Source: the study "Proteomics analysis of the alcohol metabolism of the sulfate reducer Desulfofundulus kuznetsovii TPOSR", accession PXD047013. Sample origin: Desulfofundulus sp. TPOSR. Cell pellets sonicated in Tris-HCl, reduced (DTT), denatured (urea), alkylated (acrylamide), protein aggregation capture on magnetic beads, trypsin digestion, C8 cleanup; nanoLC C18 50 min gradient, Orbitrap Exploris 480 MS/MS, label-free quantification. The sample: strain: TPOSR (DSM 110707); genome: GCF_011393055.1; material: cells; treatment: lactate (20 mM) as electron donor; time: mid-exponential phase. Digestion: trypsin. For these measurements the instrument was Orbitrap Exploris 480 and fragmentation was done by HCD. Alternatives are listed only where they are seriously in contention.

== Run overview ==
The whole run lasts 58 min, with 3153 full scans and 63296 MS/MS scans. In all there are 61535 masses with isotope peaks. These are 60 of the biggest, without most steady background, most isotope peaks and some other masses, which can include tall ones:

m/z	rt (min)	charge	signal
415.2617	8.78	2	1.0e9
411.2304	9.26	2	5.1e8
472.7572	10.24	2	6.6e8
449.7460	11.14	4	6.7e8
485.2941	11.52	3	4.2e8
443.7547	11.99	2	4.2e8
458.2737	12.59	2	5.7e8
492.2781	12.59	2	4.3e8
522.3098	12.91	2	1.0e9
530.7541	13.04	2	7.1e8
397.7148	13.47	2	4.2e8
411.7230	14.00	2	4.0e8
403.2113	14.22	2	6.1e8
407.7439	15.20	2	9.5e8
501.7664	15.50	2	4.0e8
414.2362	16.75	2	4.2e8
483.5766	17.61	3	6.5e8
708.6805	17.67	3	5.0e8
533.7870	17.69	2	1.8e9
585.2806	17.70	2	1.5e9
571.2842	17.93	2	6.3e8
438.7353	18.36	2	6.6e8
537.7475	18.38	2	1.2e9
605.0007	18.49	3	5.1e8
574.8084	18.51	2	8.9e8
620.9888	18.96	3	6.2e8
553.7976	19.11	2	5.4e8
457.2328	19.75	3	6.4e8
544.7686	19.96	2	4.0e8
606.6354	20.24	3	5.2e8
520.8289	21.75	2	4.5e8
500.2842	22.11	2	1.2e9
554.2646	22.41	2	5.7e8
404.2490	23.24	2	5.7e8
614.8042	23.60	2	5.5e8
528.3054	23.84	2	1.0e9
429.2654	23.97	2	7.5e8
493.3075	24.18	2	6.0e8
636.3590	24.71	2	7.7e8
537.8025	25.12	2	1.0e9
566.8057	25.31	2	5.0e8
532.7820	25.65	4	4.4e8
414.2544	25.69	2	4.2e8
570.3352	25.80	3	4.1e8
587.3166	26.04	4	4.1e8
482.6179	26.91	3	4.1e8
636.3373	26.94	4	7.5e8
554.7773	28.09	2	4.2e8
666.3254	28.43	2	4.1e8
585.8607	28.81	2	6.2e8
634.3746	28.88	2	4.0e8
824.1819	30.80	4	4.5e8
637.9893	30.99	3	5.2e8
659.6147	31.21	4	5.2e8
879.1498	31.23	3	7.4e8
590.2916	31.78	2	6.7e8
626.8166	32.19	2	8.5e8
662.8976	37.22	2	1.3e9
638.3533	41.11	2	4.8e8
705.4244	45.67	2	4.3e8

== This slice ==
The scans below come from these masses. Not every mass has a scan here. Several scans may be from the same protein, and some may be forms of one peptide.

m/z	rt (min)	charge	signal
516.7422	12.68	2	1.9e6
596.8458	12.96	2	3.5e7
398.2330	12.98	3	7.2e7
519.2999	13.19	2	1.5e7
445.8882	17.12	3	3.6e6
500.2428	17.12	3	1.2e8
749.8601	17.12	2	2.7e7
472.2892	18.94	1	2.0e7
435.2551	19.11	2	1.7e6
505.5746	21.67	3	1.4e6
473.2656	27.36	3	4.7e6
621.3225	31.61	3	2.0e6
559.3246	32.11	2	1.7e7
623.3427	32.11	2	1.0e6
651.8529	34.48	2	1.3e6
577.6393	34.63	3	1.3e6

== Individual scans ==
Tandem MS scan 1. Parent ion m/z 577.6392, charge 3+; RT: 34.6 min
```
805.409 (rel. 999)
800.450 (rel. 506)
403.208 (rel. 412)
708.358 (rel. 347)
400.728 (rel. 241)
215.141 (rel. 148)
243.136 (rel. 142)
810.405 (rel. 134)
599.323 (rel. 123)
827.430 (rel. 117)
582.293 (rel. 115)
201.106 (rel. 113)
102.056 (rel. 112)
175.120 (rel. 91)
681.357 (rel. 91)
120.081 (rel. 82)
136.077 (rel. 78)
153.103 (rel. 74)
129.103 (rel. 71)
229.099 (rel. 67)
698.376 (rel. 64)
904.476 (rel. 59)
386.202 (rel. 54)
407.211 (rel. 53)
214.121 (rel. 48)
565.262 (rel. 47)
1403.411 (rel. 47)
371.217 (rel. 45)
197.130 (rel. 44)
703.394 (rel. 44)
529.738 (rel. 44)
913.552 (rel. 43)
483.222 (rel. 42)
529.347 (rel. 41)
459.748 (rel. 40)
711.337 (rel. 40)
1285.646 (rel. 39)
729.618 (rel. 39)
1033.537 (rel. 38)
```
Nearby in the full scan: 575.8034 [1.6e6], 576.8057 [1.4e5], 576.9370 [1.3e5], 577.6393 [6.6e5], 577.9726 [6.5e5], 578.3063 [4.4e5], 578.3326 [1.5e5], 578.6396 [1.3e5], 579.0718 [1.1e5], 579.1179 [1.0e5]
Interpreted peaks: y1 = 175.120 | y3 = 407.211 | y6 = 708.358 | y7 = 805.409 | y7++ = 403.208 | y8 = 904.476 | y9 = 1033.537 | b2 = 214.121 | b6 = 599.323 | b7 = 698.376 | b8 = 827.430 | y12-NH3 = 1285.646 | b6-NH3 = 582.293 | b7-NH3 = 681.357 | b8-NH3 = 810.405 | VP internal = 197.130 | IT internal = 215.141 | NTGL internal = 386.202 | imm E = 102.056
Rank 1: VNNTGLVEVPMGITMR
P(correct): 99%

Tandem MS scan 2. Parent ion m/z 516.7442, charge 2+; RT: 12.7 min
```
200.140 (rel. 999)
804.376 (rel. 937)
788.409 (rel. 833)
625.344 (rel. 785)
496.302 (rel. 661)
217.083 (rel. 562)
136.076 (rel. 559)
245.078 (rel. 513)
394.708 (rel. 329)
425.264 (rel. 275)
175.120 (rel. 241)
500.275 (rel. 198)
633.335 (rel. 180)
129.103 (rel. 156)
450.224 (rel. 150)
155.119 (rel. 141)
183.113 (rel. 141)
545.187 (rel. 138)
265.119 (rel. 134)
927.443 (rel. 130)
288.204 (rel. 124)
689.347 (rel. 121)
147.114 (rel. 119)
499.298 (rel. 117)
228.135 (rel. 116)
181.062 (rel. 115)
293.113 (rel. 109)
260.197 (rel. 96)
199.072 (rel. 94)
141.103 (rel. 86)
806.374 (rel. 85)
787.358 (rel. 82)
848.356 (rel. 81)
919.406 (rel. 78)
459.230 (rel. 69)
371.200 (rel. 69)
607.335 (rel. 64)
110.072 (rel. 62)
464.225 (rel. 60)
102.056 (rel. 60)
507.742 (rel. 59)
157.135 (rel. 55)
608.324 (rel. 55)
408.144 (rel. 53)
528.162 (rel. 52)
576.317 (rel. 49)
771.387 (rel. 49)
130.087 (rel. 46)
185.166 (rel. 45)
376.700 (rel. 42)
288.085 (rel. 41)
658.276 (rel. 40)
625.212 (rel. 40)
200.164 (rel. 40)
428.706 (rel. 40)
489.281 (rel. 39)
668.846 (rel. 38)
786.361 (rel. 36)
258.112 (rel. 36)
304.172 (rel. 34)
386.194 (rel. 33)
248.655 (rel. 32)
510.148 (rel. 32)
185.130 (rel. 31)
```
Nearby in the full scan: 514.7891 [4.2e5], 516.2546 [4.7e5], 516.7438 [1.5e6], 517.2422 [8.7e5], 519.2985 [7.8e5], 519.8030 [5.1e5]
Interpreted peaks: y1 = 175.120 | y2 = 288.204 | y3 = 425.264 | y4 = 496.302 | y4++ = 248.655 | y5 = 625.344 | y6 = 788.409 | y6++ = 394.708 | y7++ = 459.230 | b2 = 245.078 | b3 = 408.144 | y5-H2O = 607.335 | y5-NH3 = 608.324 | y5-H2O++ = 304.172 | y6-NH3 = 771.387 | y6-NH3++ = 386.194 | y7-H2O++ = 450.224 | a2 = 217.083 | parent-H2O++ = 507.742 | EY-CO internal = 265.119 | EY internal = 293.113 | imm E = 102.056 | imm H = 110.072 | imm Y = 136.076
Rank 1: DEYEAHIR
P(correct): 99%

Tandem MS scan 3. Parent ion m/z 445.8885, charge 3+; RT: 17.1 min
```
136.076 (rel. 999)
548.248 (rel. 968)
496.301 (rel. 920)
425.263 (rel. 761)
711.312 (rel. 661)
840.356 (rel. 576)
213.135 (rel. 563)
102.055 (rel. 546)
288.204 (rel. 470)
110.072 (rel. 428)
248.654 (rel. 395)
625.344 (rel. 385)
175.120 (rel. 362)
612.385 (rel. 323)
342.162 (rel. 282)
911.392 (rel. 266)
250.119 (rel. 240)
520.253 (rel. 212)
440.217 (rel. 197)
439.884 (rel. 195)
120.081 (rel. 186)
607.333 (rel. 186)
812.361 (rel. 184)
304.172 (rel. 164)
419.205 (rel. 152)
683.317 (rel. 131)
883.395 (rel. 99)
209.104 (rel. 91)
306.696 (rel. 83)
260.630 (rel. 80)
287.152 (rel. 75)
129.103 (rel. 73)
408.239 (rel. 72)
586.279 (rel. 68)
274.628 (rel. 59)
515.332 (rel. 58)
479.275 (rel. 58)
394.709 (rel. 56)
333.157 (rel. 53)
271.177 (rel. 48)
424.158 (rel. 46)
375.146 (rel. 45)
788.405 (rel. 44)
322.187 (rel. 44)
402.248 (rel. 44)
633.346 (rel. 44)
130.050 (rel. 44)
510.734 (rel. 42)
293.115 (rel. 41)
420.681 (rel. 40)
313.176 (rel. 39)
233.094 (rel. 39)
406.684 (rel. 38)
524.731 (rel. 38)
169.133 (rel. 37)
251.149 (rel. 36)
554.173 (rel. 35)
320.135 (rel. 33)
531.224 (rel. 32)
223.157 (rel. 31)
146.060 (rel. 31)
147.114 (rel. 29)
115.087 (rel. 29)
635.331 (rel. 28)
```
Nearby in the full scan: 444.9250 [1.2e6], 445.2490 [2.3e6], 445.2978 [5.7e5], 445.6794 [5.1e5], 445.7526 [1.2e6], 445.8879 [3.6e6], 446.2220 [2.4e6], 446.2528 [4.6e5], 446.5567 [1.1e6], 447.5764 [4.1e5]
Relative to scan 2, this peptide measures about 303.17 Da heavier. Recurring here: scan 2's y1, y2, y3, y4, y4++, y5, y6 and y6++. Shifted by that mass: scan 2's b2 to 548.248 (b4 here), b3 to 711.312 (b5 here).
Interpreted peaks: y1 = 175.120 | y2 = 288.204 | y3 = 425.263 | y3++ = 213.135 | y4 = 496.301 | y4++ = 248.654 | y5 = 625.344 | y5++ = 313.176 | y6 = 788.405 | y6++ = 394.709 | b3 = 419.205 | b4 = 548.248 | b4++ = 274.628 | b5 = 711.312 | b6 = 840.356 | b6++ = 420.681 | b7 = 911.392 | b8++ = 524.731 | y2-NH3 = 271.177 | y3-NH3 = 408.239 | y4-NH3 = 479.275 | y5-H2O = 607.333 | y9-NH3++ = 586.279 | b2-NH3 = 287.152 | b4-NH3 = 531.224 | a4 = 520.253 | a5 = 683.317 | a6 = 812.361 | a7 = 883.395 | parent-H2O+++ = 439.884 | parent-NH3+++ = 440.217 | AH internal = 209.104 | HI-CO internal = 223.157 | HI internal = 251.149 | EY internal = 293.115 | AHI internal = 322.187 | imm E = 102.055 | imm H = 110.072 | imm F = 120.081 | imm Y = 136.076
Rank 1: FRDEYEAHIR
P(correct): 99%

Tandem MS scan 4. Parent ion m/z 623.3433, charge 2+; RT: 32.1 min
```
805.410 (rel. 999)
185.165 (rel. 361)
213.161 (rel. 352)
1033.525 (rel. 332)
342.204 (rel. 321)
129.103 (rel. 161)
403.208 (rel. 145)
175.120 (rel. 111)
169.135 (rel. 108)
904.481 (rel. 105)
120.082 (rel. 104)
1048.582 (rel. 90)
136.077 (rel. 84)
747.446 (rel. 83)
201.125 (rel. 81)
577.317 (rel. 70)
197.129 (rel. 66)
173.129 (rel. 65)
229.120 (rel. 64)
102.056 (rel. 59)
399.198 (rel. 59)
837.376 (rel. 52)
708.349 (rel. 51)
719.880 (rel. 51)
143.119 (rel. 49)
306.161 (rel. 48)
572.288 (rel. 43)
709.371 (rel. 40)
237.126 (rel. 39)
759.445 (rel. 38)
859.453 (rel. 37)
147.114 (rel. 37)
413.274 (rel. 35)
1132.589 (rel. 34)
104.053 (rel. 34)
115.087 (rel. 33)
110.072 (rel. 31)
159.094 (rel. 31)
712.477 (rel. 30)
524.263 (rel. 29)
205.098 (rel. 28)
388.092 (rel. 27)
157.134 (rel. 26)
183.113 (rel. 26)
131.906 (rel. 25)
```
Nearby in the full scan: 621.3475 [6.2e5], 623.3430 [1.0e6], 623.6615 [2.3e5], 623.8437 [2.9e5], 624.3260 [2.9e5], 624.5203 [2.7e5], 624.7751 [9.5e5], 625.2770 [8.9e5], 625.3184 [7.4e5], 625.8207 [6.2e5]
Against scan 1, this peptide measures about 485.22 Da lighter. Shared peaks include scan 1's y1, y6, y7, y7++, y8 and y9. Shifted by that mass: that scan's b8 to 342.204 (b3 here).
Interpreted peaks: y1 = 175.120 | y2 = 306.161 | y5 = 577.317 | y6 = 708.349 | y7 = 805.410 | y7++ = 403.208 | y8 = 904.481 | y9 = 1033.525 | y10 = 1132.589 | b2 = 213.161 | b3 = 342.204 | a2 = 185.165 | VP-CO internal = 169.135 | VP internal = 197.129 | VE-CO internal = 201.125 | VE internal = 229.120 | imm E = 102.056 | imm M = 104.053
Rank 1: LVEVPMGITMR
P(correct): 99%

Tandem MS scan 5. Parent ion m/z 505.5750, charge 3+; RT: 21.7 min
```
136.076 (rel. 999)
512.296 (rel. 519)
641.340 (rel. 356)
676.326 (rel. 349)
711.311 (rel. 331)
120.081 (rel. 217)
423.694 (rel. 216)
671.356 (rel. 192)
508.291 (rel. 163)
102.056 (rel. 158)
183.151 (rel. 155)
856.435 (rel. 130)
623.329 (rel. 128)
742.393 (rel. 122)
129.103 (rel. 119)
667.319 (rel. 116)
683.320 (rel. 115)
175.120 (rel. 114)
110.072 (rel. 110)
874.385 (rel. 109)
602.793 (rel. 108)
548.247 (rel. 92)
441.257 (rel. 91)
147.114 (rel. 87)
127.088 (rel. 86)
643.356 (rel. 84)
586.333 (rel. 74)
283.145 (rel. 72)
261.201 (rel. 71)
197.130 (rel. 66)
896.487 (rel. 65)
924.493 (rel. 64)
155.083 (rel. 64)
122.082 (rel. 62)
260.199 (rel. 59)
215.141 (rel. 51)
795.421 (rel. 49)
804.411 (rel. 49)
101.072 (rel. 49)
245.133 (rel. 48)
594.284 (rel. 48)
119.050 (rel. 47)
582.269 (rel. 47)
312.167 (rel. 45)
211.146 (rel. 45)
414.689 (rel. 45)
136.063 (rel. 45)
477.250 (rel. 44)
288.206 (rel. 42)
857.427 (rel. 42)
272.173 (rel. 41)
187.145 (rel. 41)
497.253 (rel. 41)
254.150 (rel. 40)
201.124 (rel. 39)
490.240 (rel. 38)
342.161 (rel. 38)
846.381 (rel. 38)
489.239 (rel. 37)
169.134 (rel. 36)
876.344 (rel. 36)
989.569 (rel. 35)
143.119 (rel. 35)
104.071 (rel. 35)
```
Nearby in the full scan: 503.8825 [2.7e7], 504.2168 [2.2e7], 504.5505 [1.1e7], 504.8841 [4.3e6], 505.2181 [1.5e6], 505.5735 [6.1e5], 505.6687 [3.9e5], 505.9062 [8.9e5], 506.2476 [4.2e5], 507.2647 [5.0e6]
Compared with scan 3, the neutral mass is about 179.06 Da heavier. Shared peaks include scan 3's y1 and y2. Moved by the same mass: that scan's y5 to 804.411 (y6 here).
Interpreted peaks: y1 = 175.120 | y2 = 288.206 | y3 = 441.257 | y4 = 512.296 | y5 = 641.340 | y6 = 804.411 | y9++ = 602.793 | y10++ = 676.326 | b4 = 582.269 | b5 = 711.311 | b6 = 874.385 | y5-H2O = 623.329 | y5-H2O++ = 312.167 | y9-NH3++ = 594.284 | y10-H2O++ = 667.319 | a2 = 283.145 | a5 = 683.320 | a6 = 846.381 | FRDE internal = 548.247 | imm E = 102.056 | imm H = 110.072 | imm F = 120.081 | imm Y = 136.076
Rank 1: YFRDEYEAH[Oxidation]IR
P(correct): 90%

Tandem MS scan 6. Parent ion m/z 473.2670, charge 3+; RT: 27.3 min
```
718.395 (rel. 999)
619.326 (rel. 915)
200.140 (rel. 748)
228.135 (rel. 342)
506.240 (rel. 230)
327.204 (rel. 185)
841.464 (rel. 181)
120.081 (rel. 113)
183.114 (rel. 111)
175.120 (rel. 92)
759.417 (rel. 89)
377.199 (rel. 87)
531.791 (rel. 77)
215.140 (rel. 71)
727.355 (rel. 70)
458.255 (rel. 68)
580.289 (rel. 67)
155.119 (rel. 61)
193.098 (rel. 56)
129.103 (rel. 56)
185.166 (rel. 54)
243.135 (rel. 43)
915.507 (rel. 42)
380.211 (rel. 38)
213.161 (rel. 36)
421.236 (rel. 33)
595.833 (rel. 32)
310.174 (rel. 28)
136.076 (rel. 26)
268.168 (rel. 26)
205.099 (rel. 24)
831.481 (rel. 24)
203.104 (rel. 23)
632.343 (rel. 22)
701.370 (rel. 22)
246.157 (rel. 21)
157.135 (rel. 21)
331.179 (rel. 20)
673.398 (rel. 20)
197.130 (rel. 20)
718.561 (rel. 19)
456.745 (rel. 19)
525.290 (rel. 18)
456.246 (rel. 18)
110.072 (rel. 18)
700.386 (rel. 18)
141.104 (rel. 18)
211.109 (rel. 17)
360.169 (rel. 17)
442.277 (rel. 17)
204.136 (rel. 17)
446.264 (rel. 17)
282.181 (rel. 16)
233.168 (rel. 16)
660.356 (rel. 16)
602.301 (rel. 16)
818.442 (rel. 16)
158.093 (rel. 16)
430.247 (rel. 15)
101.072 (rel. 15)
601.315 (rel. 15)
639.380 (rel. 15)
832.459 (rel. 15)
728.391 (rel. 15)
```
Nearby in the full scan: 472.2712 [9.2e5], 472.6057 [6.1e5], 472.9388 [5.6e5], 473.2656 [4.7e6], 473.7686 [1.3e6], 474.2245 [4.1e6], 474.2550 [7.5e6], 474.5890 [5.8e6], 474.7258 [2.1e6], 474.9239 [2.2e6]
Interpreted peaks: y2 = 204.136 | y8 = 759.417 | y8++ = 380.211 | y10 = 915.507 | y10++ = 458.255 | y11++ = 531.791 | b2 = 243.135 | y1-H2O = 129.103 | y9-NH3 = 841.464 | y9-NH3++ = 421.236 | a2 = 215.140 | imm F = 120.081
Rank 1: EIIFGVGGGIRDGK
P(correct): 90%

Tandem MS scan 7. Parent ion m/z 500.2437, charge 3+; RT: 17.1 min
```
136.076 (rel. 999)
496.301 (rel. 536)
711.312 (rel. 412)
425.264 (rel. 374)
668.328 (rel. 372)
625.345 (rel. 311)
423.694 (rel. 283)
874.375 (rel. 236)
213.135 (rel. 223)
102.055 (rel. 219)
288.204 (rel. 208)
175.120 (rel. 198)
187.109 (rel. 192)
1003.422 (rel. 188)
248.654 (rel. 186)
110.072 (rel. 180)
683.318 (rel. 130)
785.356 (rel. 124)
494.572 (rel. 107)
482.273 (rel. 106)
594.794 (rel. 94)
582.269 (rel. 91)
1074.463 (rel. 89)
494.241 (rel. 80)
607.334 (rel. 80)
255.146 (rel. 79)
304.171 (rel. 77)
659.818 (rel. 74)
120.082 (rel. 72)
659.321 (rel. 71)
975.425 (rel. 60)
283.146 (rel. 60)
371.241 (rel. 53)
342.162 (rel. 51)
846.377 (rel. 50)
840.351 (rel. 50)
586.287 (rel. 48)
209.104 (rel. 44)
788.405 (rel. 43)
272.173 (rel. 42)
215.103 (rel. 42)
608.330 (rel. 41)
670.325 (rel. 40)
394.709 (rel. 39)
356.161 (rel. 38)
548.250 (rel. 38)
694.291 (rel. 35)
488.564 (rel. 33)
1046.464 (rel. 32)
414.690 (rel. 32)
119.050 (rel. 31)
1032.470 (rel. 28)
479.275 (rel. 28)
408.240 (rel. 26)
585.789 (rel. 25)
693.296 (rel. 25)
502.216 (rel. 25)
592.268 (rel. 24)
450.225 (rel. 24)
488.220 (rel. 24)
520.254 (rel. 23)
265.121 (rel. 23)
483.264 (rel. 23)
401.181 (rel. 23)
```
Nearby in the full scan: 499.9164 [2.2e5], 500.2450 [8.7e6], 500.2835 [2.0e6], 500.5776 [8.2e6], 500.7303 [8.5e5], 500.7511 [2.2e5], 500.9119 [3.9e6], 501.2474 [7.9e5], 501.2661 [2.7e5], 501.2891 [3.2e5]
Against scan 5, this peptide measures about 15.99 Da lighter. The peaks in common include scan 5's b4, b5, b6, y1 and y2. Moved by the same mass, divided by the ion's charge: that scan's y3 to 425.264, y4 to 496.301, y5 to 625.345, y6 to 788.405, y9++ to 594.794.
Interpreted peaks: y1 = 175.120 | y2 = 288.204 | y3 = 425.264 | y3++ = 213.135 | y4 = 496.301 | y4++ = 248.654 | y5 = 625.345 | y6 = 788.405 | y6++ = 394.709 | y8 = 1032.470 | y9++ = 594.794 | y10++ = 668.328 | b4 = 582.269 | b5 = 711.312 | b5++ = 356.161 | b6 = 874.375 | b7 = 1003.422 | b7++ = 502.216 | b8 = 1074.463 | y3-NH3 = 408.240 | y4-NH3 = 479.275 | y5-H2O = 607.334 | y5-H2O++ = 304.171 | y7-H2O++ = 450.225 | y9-H2O++ = 585.789 | y9-NH3++ = 586.287 | y10-H2O++ = 659.321 | y10-NH3++ = 659.818 | b5-H2O = 693.296 | b5-NH3 = 694.291 | a2 = 283.146 | a5 = 683.318 | a6 = 846.377 | a7 = 975.425 | a8 = 1046.464 | parent-H2O+++ = 494.241 | parent-NH3+++ = 494.572 | AH internal = 209.104 | RDE internal = 401.181 | FRDE internal = 548.250 | imm E = 102.055 | imm H = 110.072 | imm F = 120.082 | imm Y = 136.076
Rank 1: YFRDEYEAHIR
P(correct): 99%

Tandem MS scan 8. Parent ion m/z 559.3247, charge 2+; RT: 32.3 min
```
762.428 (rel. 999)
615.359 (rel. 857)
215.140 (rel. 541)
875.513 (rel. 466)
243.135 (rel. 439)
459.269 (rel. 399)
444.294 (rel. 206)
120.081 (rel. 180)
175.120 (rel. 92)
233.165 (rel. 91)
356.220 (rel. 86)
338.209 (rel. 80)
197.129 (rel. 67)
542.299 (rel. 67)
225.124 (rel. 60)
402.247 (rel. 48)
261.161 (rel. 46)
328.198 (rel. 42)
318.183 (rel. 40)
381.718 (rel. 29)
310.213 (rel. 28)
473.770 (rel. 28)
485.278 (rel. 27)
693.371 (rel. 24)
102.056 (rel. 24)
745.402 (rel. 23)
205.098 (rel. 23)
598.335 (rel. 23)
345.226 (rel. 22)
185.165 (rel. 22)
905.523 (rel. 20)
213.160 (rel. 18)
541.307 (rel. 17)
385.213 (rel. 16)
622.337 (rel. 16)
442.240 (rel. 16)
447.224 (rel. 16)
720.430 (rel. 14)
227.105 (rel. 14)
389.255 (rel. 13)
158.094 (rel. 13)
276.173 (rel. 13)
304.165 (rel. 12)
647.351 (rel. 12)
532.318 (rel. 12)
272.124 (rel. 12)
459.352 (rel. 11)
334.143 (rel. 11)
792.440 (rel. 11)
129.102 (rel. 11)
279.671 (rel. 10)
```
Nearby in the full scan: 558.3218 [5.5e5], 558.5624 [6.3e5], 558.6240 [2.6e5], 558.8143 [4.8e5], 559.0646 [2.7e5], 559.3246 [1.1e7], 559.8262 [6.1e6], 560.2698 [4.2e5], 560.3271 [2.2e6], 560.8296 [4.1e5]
Against scan 6, the neutral mass is about 300.14 Da lighter. Recurring here: scan 6's b2. Shifted by that mass, divided by the ion's charge: that scan's y8 to 459.269 (y5 here), y10 to 615.359 (y7 here), y11++ to 381.718 (y8++ here).
Interpreted peaks: y1 = 175.120 | y3 = 345.226 | y4 = 402.247 | y5 = 459.269 | y6++ = 279.671 | y7 = 615.359 | y8 = 762.428 | y8++ = 381.718 | y9 = 875.513 | b2 = 243.135 | b3 = 356.220 | y1-NH3 = 158.094 | y3-NH3 = 328.198 | y5-NH3 = 442.240 | y6-NH3 = 541.307 | y7-NH3 = 598.335 | y8-NH3 = 745.402 | b2-H2O = 225.124 | b3-H2O = 338.209 | b4-H2O = 485.278 | b5-H2O = 542.299 | a1 = 102.056 | a2 = 215.140 | FG internal = 205.098 | IF-CO internal = 233.165 | IF internal = 261.161 | FGV internal = 304.165 | IFG internal = 318.183 | imm F = 120.081
Rank 1: EIIFGVGGGIR
P(correct): 99%

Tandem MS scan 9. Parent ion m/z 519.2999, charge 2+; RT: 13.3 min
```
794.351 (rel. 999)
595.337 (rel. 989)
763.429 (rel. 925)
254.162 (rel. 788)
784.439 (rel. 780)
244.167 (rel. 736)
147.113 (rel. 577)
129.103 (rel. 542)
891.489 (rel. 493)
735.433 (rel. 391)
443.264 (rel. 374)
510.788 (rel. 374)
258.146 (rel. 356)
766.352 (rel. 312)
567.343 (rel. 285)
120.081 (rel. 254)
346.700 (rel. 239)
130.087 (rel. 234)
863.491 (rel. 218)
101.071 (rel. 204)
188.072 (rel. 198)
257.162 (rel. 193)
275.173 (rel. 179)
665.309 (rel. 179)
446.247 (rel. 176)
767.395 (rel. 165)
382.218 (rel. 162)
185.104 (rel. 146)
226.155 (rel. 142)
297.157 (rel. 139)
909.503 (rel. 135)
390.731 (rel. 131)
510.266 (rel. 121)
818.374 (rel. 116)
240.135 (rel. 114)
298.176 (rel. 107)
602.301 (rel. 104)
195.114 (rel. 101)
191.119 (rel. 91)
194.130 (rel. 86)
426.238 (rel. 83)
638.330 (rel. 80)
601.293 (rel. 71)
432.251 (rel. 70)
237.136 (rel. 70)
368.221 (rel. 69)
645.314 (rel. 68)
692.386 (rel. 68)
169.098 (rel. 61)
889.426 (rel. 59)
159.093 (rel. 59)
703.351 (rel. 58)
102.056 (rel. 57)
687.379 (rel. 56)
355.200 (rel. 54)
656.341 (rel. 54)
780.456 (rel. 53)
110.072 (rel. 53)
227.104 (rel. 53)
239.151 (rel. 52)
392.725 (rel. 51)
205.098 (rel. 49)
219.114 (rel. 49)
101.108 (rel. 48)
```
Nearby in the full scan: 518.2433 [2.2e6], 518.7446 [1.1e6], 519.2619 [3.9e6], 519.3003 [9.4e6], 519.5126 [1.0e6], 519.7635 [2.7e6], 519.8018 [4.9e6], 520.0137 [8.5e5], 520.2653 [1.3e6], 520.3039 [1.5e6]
Interpreted peaks: y1 = 147.113 | y2 = 275.173 | y4 = 443.264 | y6 = 687.379 | y7 = 784.439 | y7++ = 392.725 | b2 = 254.162 | b5 = 595.337 | b5++ = 298.176 | b6 = 692.386 | b6++ = 346.700 | b7 = 763.429 | b7++ = 382.218 | b8 = 891.489 | b8++ = 446.247 | y1-H2O = 129.103 | y1-NH3 = 130.087 | y2-H2O = 257.162 | y2-NH3 = 258.146 | y4-NH3 = 426.238 | b2-NH3 = 237.136 | a5 = 567.343 | a7 = 735.433 | a8 = 863.491 | parent-NH3++ = 510.788 | PA internal = 169.098 | PP internal = 195.114 | PAQ internal = 297.157 | PPFPAQ internal = 638.330 | imm Q = 101.071 | imm K = 101.108 | imm F = 120.081
Rank 1: PRPPFPAQK
P(correct): 99%

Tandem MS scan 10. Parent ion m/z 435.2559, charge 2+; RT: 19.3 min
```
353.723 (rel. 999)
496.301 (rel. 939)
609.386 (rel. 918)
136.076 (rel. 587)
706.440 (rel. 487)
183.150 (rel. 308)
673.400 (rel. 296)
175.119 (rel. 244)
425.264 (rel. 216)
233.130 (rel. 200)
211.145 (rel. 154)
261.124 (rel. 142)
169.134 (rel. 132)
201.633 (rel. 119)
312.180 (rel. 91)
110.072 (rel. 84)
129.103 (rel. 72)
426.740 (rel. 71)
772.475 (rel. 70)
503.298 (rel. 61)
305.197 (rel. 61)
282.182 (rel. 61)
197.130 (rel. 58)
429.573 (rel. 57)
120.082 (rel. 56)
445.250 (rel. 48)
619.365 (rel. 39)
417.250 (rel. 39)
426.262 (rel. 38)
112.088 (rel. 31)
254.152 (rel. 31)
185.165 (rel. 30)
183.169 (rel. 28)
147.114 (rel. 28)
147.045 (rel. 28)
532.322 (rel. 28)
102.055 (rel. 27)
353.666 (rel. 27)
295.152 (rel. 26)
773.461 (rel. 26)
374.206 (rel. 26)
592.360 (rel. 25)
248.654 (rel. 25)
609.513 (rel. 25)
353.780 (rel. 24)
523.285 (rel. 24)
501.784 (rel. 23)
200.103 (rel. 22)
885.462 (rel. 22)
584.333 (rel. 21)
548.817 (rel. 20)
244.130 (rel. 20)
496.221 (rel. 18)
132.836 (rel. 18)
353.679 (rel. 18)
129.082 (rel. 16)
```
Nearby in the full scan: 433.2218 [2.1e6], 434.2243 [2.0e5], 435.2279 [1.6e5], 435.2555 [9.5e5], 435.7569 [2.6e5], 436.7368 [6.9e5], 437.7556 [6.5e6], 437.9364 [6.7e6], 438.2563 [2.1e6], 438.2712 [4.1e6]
Interpreted peaks: y1 = 175.119 | y2 = 312.180 | y3 = 425.264 | y4 = 496.301 | y4++ = 248.654 | y5 = 609.386 | y5++ = 305.197 | y6 = 706.440 | y6++ = 353.723 | b2 = 261.124 | b3 = 374.206 | b4 = 445.250 | y2-NH3 = 295.152 | y5-NH3 = 592.360 | a2 = 233.130 | a4 = 417.250 | parent-NH3++ = 426.740 | PL-CO internal = 183.150 | PL internal = 211.145 | PLA internal = 282.182 | imm H = 110.072 | imm R-NH3 = 112.088 | imm Y = 136.076
Rank 1: YPLAIHR
P(correct): 99%

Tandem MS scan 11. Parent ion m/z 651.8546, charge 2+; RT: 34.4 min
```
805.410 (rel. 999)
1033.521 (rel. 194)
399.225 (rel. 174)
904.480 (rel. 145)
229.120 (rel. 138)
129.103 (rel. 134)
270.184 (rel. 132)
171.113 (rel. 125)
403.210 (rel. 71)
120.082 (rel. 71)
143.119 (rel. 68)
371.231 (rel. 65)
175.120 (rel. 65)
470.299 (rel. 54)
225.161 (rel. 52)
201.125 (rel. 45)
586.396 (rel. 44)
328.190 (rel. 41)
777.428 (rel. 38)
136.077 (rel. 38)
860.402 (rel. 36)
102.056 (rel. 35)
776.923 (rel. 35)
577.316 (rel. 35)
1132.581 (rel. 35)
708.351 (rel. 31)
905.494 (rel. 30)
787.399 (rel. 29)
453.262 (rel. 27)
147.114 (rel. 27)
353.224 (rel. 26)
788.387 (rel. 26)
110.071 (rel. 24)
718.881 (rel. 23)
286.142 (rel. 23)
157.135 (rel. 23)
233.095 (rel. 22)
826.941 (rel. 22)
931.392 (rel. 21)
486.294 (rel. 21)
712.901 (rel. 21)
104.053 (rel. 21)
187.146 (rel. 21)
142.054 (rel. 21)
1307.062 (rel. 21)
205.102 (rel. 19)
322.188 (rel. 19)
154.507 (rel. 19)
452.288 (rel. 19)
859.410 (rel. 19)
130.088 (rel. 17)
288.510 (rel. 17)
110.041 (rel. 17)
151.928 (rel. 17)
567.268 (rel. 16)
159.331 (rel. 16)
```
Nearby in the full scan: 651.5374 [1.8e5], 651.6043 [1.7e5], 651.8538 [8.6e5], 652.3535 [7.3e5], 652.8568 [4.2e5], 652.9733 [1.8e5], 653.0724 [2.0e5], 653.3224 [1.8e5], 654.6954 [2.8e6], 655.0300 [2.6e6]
Against scan 4, the neutral mass is about 57.02 Da heavier. The peaks in common include scan 4's y1, y5, y6, y7, y7++, y8, y9 and y10. Shifted by that mass: that scan's b2 to 270.184 (b3 here), b3 to 399.225 (b4 here).
Interpreted peaks: y1 = 175.120 | y5 = 577.316 | y6 = 708.351 | y7 = 805.410 | y7++ = 403.210 | y8 = 904.480 | y9 = 1033.521 | y10 = 1132.581 | b2 = 171.113 | b3 = 270.184 | b4 = 399.225 | y7-H2O = 787.399 | y7-NH3 = 788.387 | a2 = 143.119 | a4 = 371.231 | VE-CO internal = 201.125 | TM-CO internal = 205.102 | VE internal = 229.120 | TM internal = 233.095 | VEV internal = 328.190 | imm E = 102.056 | imm M = 104.053
Rank 1: GLVEVPMGITMR
P(correct): 99%

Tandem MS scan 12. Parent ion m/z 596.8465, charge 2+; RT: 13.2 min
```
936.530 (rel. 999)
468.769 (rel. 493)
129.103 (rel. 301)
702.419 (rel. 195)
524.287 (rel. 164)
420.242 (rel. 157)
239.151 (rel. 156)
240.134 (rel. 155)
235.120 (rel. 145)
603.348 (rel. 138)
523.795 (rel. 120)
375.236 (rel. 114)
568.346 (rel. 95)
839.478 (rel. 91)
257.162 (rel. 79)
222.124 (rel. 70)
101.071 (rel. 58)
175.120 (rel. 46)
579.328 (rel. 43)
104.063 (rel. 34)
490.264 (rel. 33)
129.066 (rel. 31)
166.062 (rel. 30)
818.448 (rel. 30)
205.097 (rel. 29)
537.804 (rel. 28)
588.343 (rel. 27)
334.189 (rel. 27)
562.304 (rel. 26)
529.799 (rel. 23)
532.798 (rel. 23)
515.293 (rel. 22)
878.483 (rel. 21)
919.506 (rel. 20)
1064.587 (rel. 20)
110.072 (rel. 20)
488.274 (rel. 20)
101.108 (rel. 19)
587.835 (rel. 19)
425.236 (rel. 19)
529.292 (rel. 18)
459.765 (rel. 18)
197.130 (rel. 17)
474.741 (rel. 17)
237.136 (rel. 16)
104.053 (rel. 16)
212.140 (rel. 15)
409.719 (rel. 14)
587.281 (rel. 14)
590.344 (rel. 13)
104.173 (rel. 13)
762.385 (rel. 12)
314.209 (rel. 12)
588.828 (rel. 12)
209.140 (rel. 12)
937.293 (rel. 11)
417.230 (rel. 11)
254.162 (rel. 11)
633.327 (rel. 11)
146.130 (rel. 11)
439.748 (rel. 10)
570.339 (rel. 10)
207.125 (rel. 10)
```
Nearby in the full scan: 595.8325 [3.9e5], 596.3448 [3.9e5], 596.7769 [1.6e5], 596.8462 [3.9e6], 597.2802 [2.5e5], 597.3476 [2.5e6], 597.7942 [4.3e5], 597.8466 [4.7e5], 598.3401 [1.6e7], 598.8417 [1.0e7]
Interpreted peaks: y1 = 175.120 | y3 = 375.236 | y4 = 490.264 | y5 = 603.348 | y6 = 702.419 | y7 = 839.478 | y7++ = 420.242 | y8 = 936.530 | y8++ = 468.769 | y9 = 1064.587 | y9++ = 532.798 | b2 = 257.162 | b5 = 590.344 | b7 = 818.448 | y8-NH3 = 919.506 | y8-H2O++ = 459.765 | y9-H2O++ = 523.795 | y9-NH3++ = 524.287 | b2-H2O = 239.151 | b2-NH3 = 240.134 | a1 = 101.108 | parent-H2O++ = 587.835 | PH-CO internal = 207.125 | HV-CO internal = 209.140 | PH internal = 235.120 | HV internal = 237.136 | PHV internal = 334.189 | PHVID internal = 562.304 | imm Q = 101.071 | imm H = 110.072
Rank 1: KQPHVIDISR
P(correct): 99%

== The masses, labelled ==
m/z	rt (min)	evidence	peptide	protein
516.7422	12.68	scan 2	DEYEAHIR	NADH-quinone oxidoreductase subunit F (A0A1M6LVU7)
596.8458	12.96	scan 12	KQPHVIDISR	NADH-quinone oxidoreductase subunit F (A0A1M6LVU7)
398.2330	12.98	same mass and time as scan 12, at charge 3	KQPHVIDISR	NADH-quinone oxidoreductase subunit F (A0A1M6LVU7)
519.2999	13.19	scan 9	PRPPFPAQK	NADH-quinone oxidoreductase subunit F (A0A1M6LVU7)
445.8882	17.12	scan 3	FRDEYEAHIR	NADH-quinone oxidoreductase subunit F (A0A1M6LVU7)
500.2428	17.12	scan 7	YFRDEYEAHIR	NADH-quinone oxidoreductase subunit F (A0A1M6LVU7)
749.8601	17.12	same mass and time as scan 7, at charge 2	YFRDEYEAHIR	NADH-quinone oxidoreductase subunit F (A0A1M6LVU7)
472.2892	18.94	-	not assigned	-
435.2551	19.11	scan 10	YPLAIHR	NADH-quinone oxidoreductase subunit F (A0A1M6LVU7)
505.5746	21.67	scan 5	YFRDEYEAH[Oxidation]IR	NADH-quinone oxidoreductase subunit F (A0A1M6LVU7)
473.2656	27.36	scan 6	EIIFGVGGGIRDGK	NADH-quinone oxidoreductase subunit F (A0A1M6LVU7)
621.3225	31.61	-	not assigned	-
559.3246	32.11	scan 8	EIIFGVGGGIR	NADH-quinone oxidoreductase subunit F (A0A1M6LVU7)
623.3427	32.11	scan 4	LVEVPMGITMR	NADH-quinone oxidoreductase subunit F (A0A1M6LVU7)
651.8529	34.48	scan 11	GLVEVPMGITMR	NADH-quinone oxidoreductase subunit F (A0A1M6LVU7)
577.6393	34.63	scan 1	VNNTGLVEVPMGITMR	NADH-quinone oxidoreductase subunit F (A0A1M6LVU7)

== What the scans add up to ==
- Scans 1, 2, 3, 4, 5, 6, 7, 8, 9, 10, 11 and 12: 11 peptides of NADH-quinone oxidoreductase subunit F (SAMN02745219_03254, A0A1M6LVU7, Desulfofundulus thermosubterraneus). These scans cover residues 293-299, 356-364, 413-442, 570-580 and 622-631 of its 650 residues.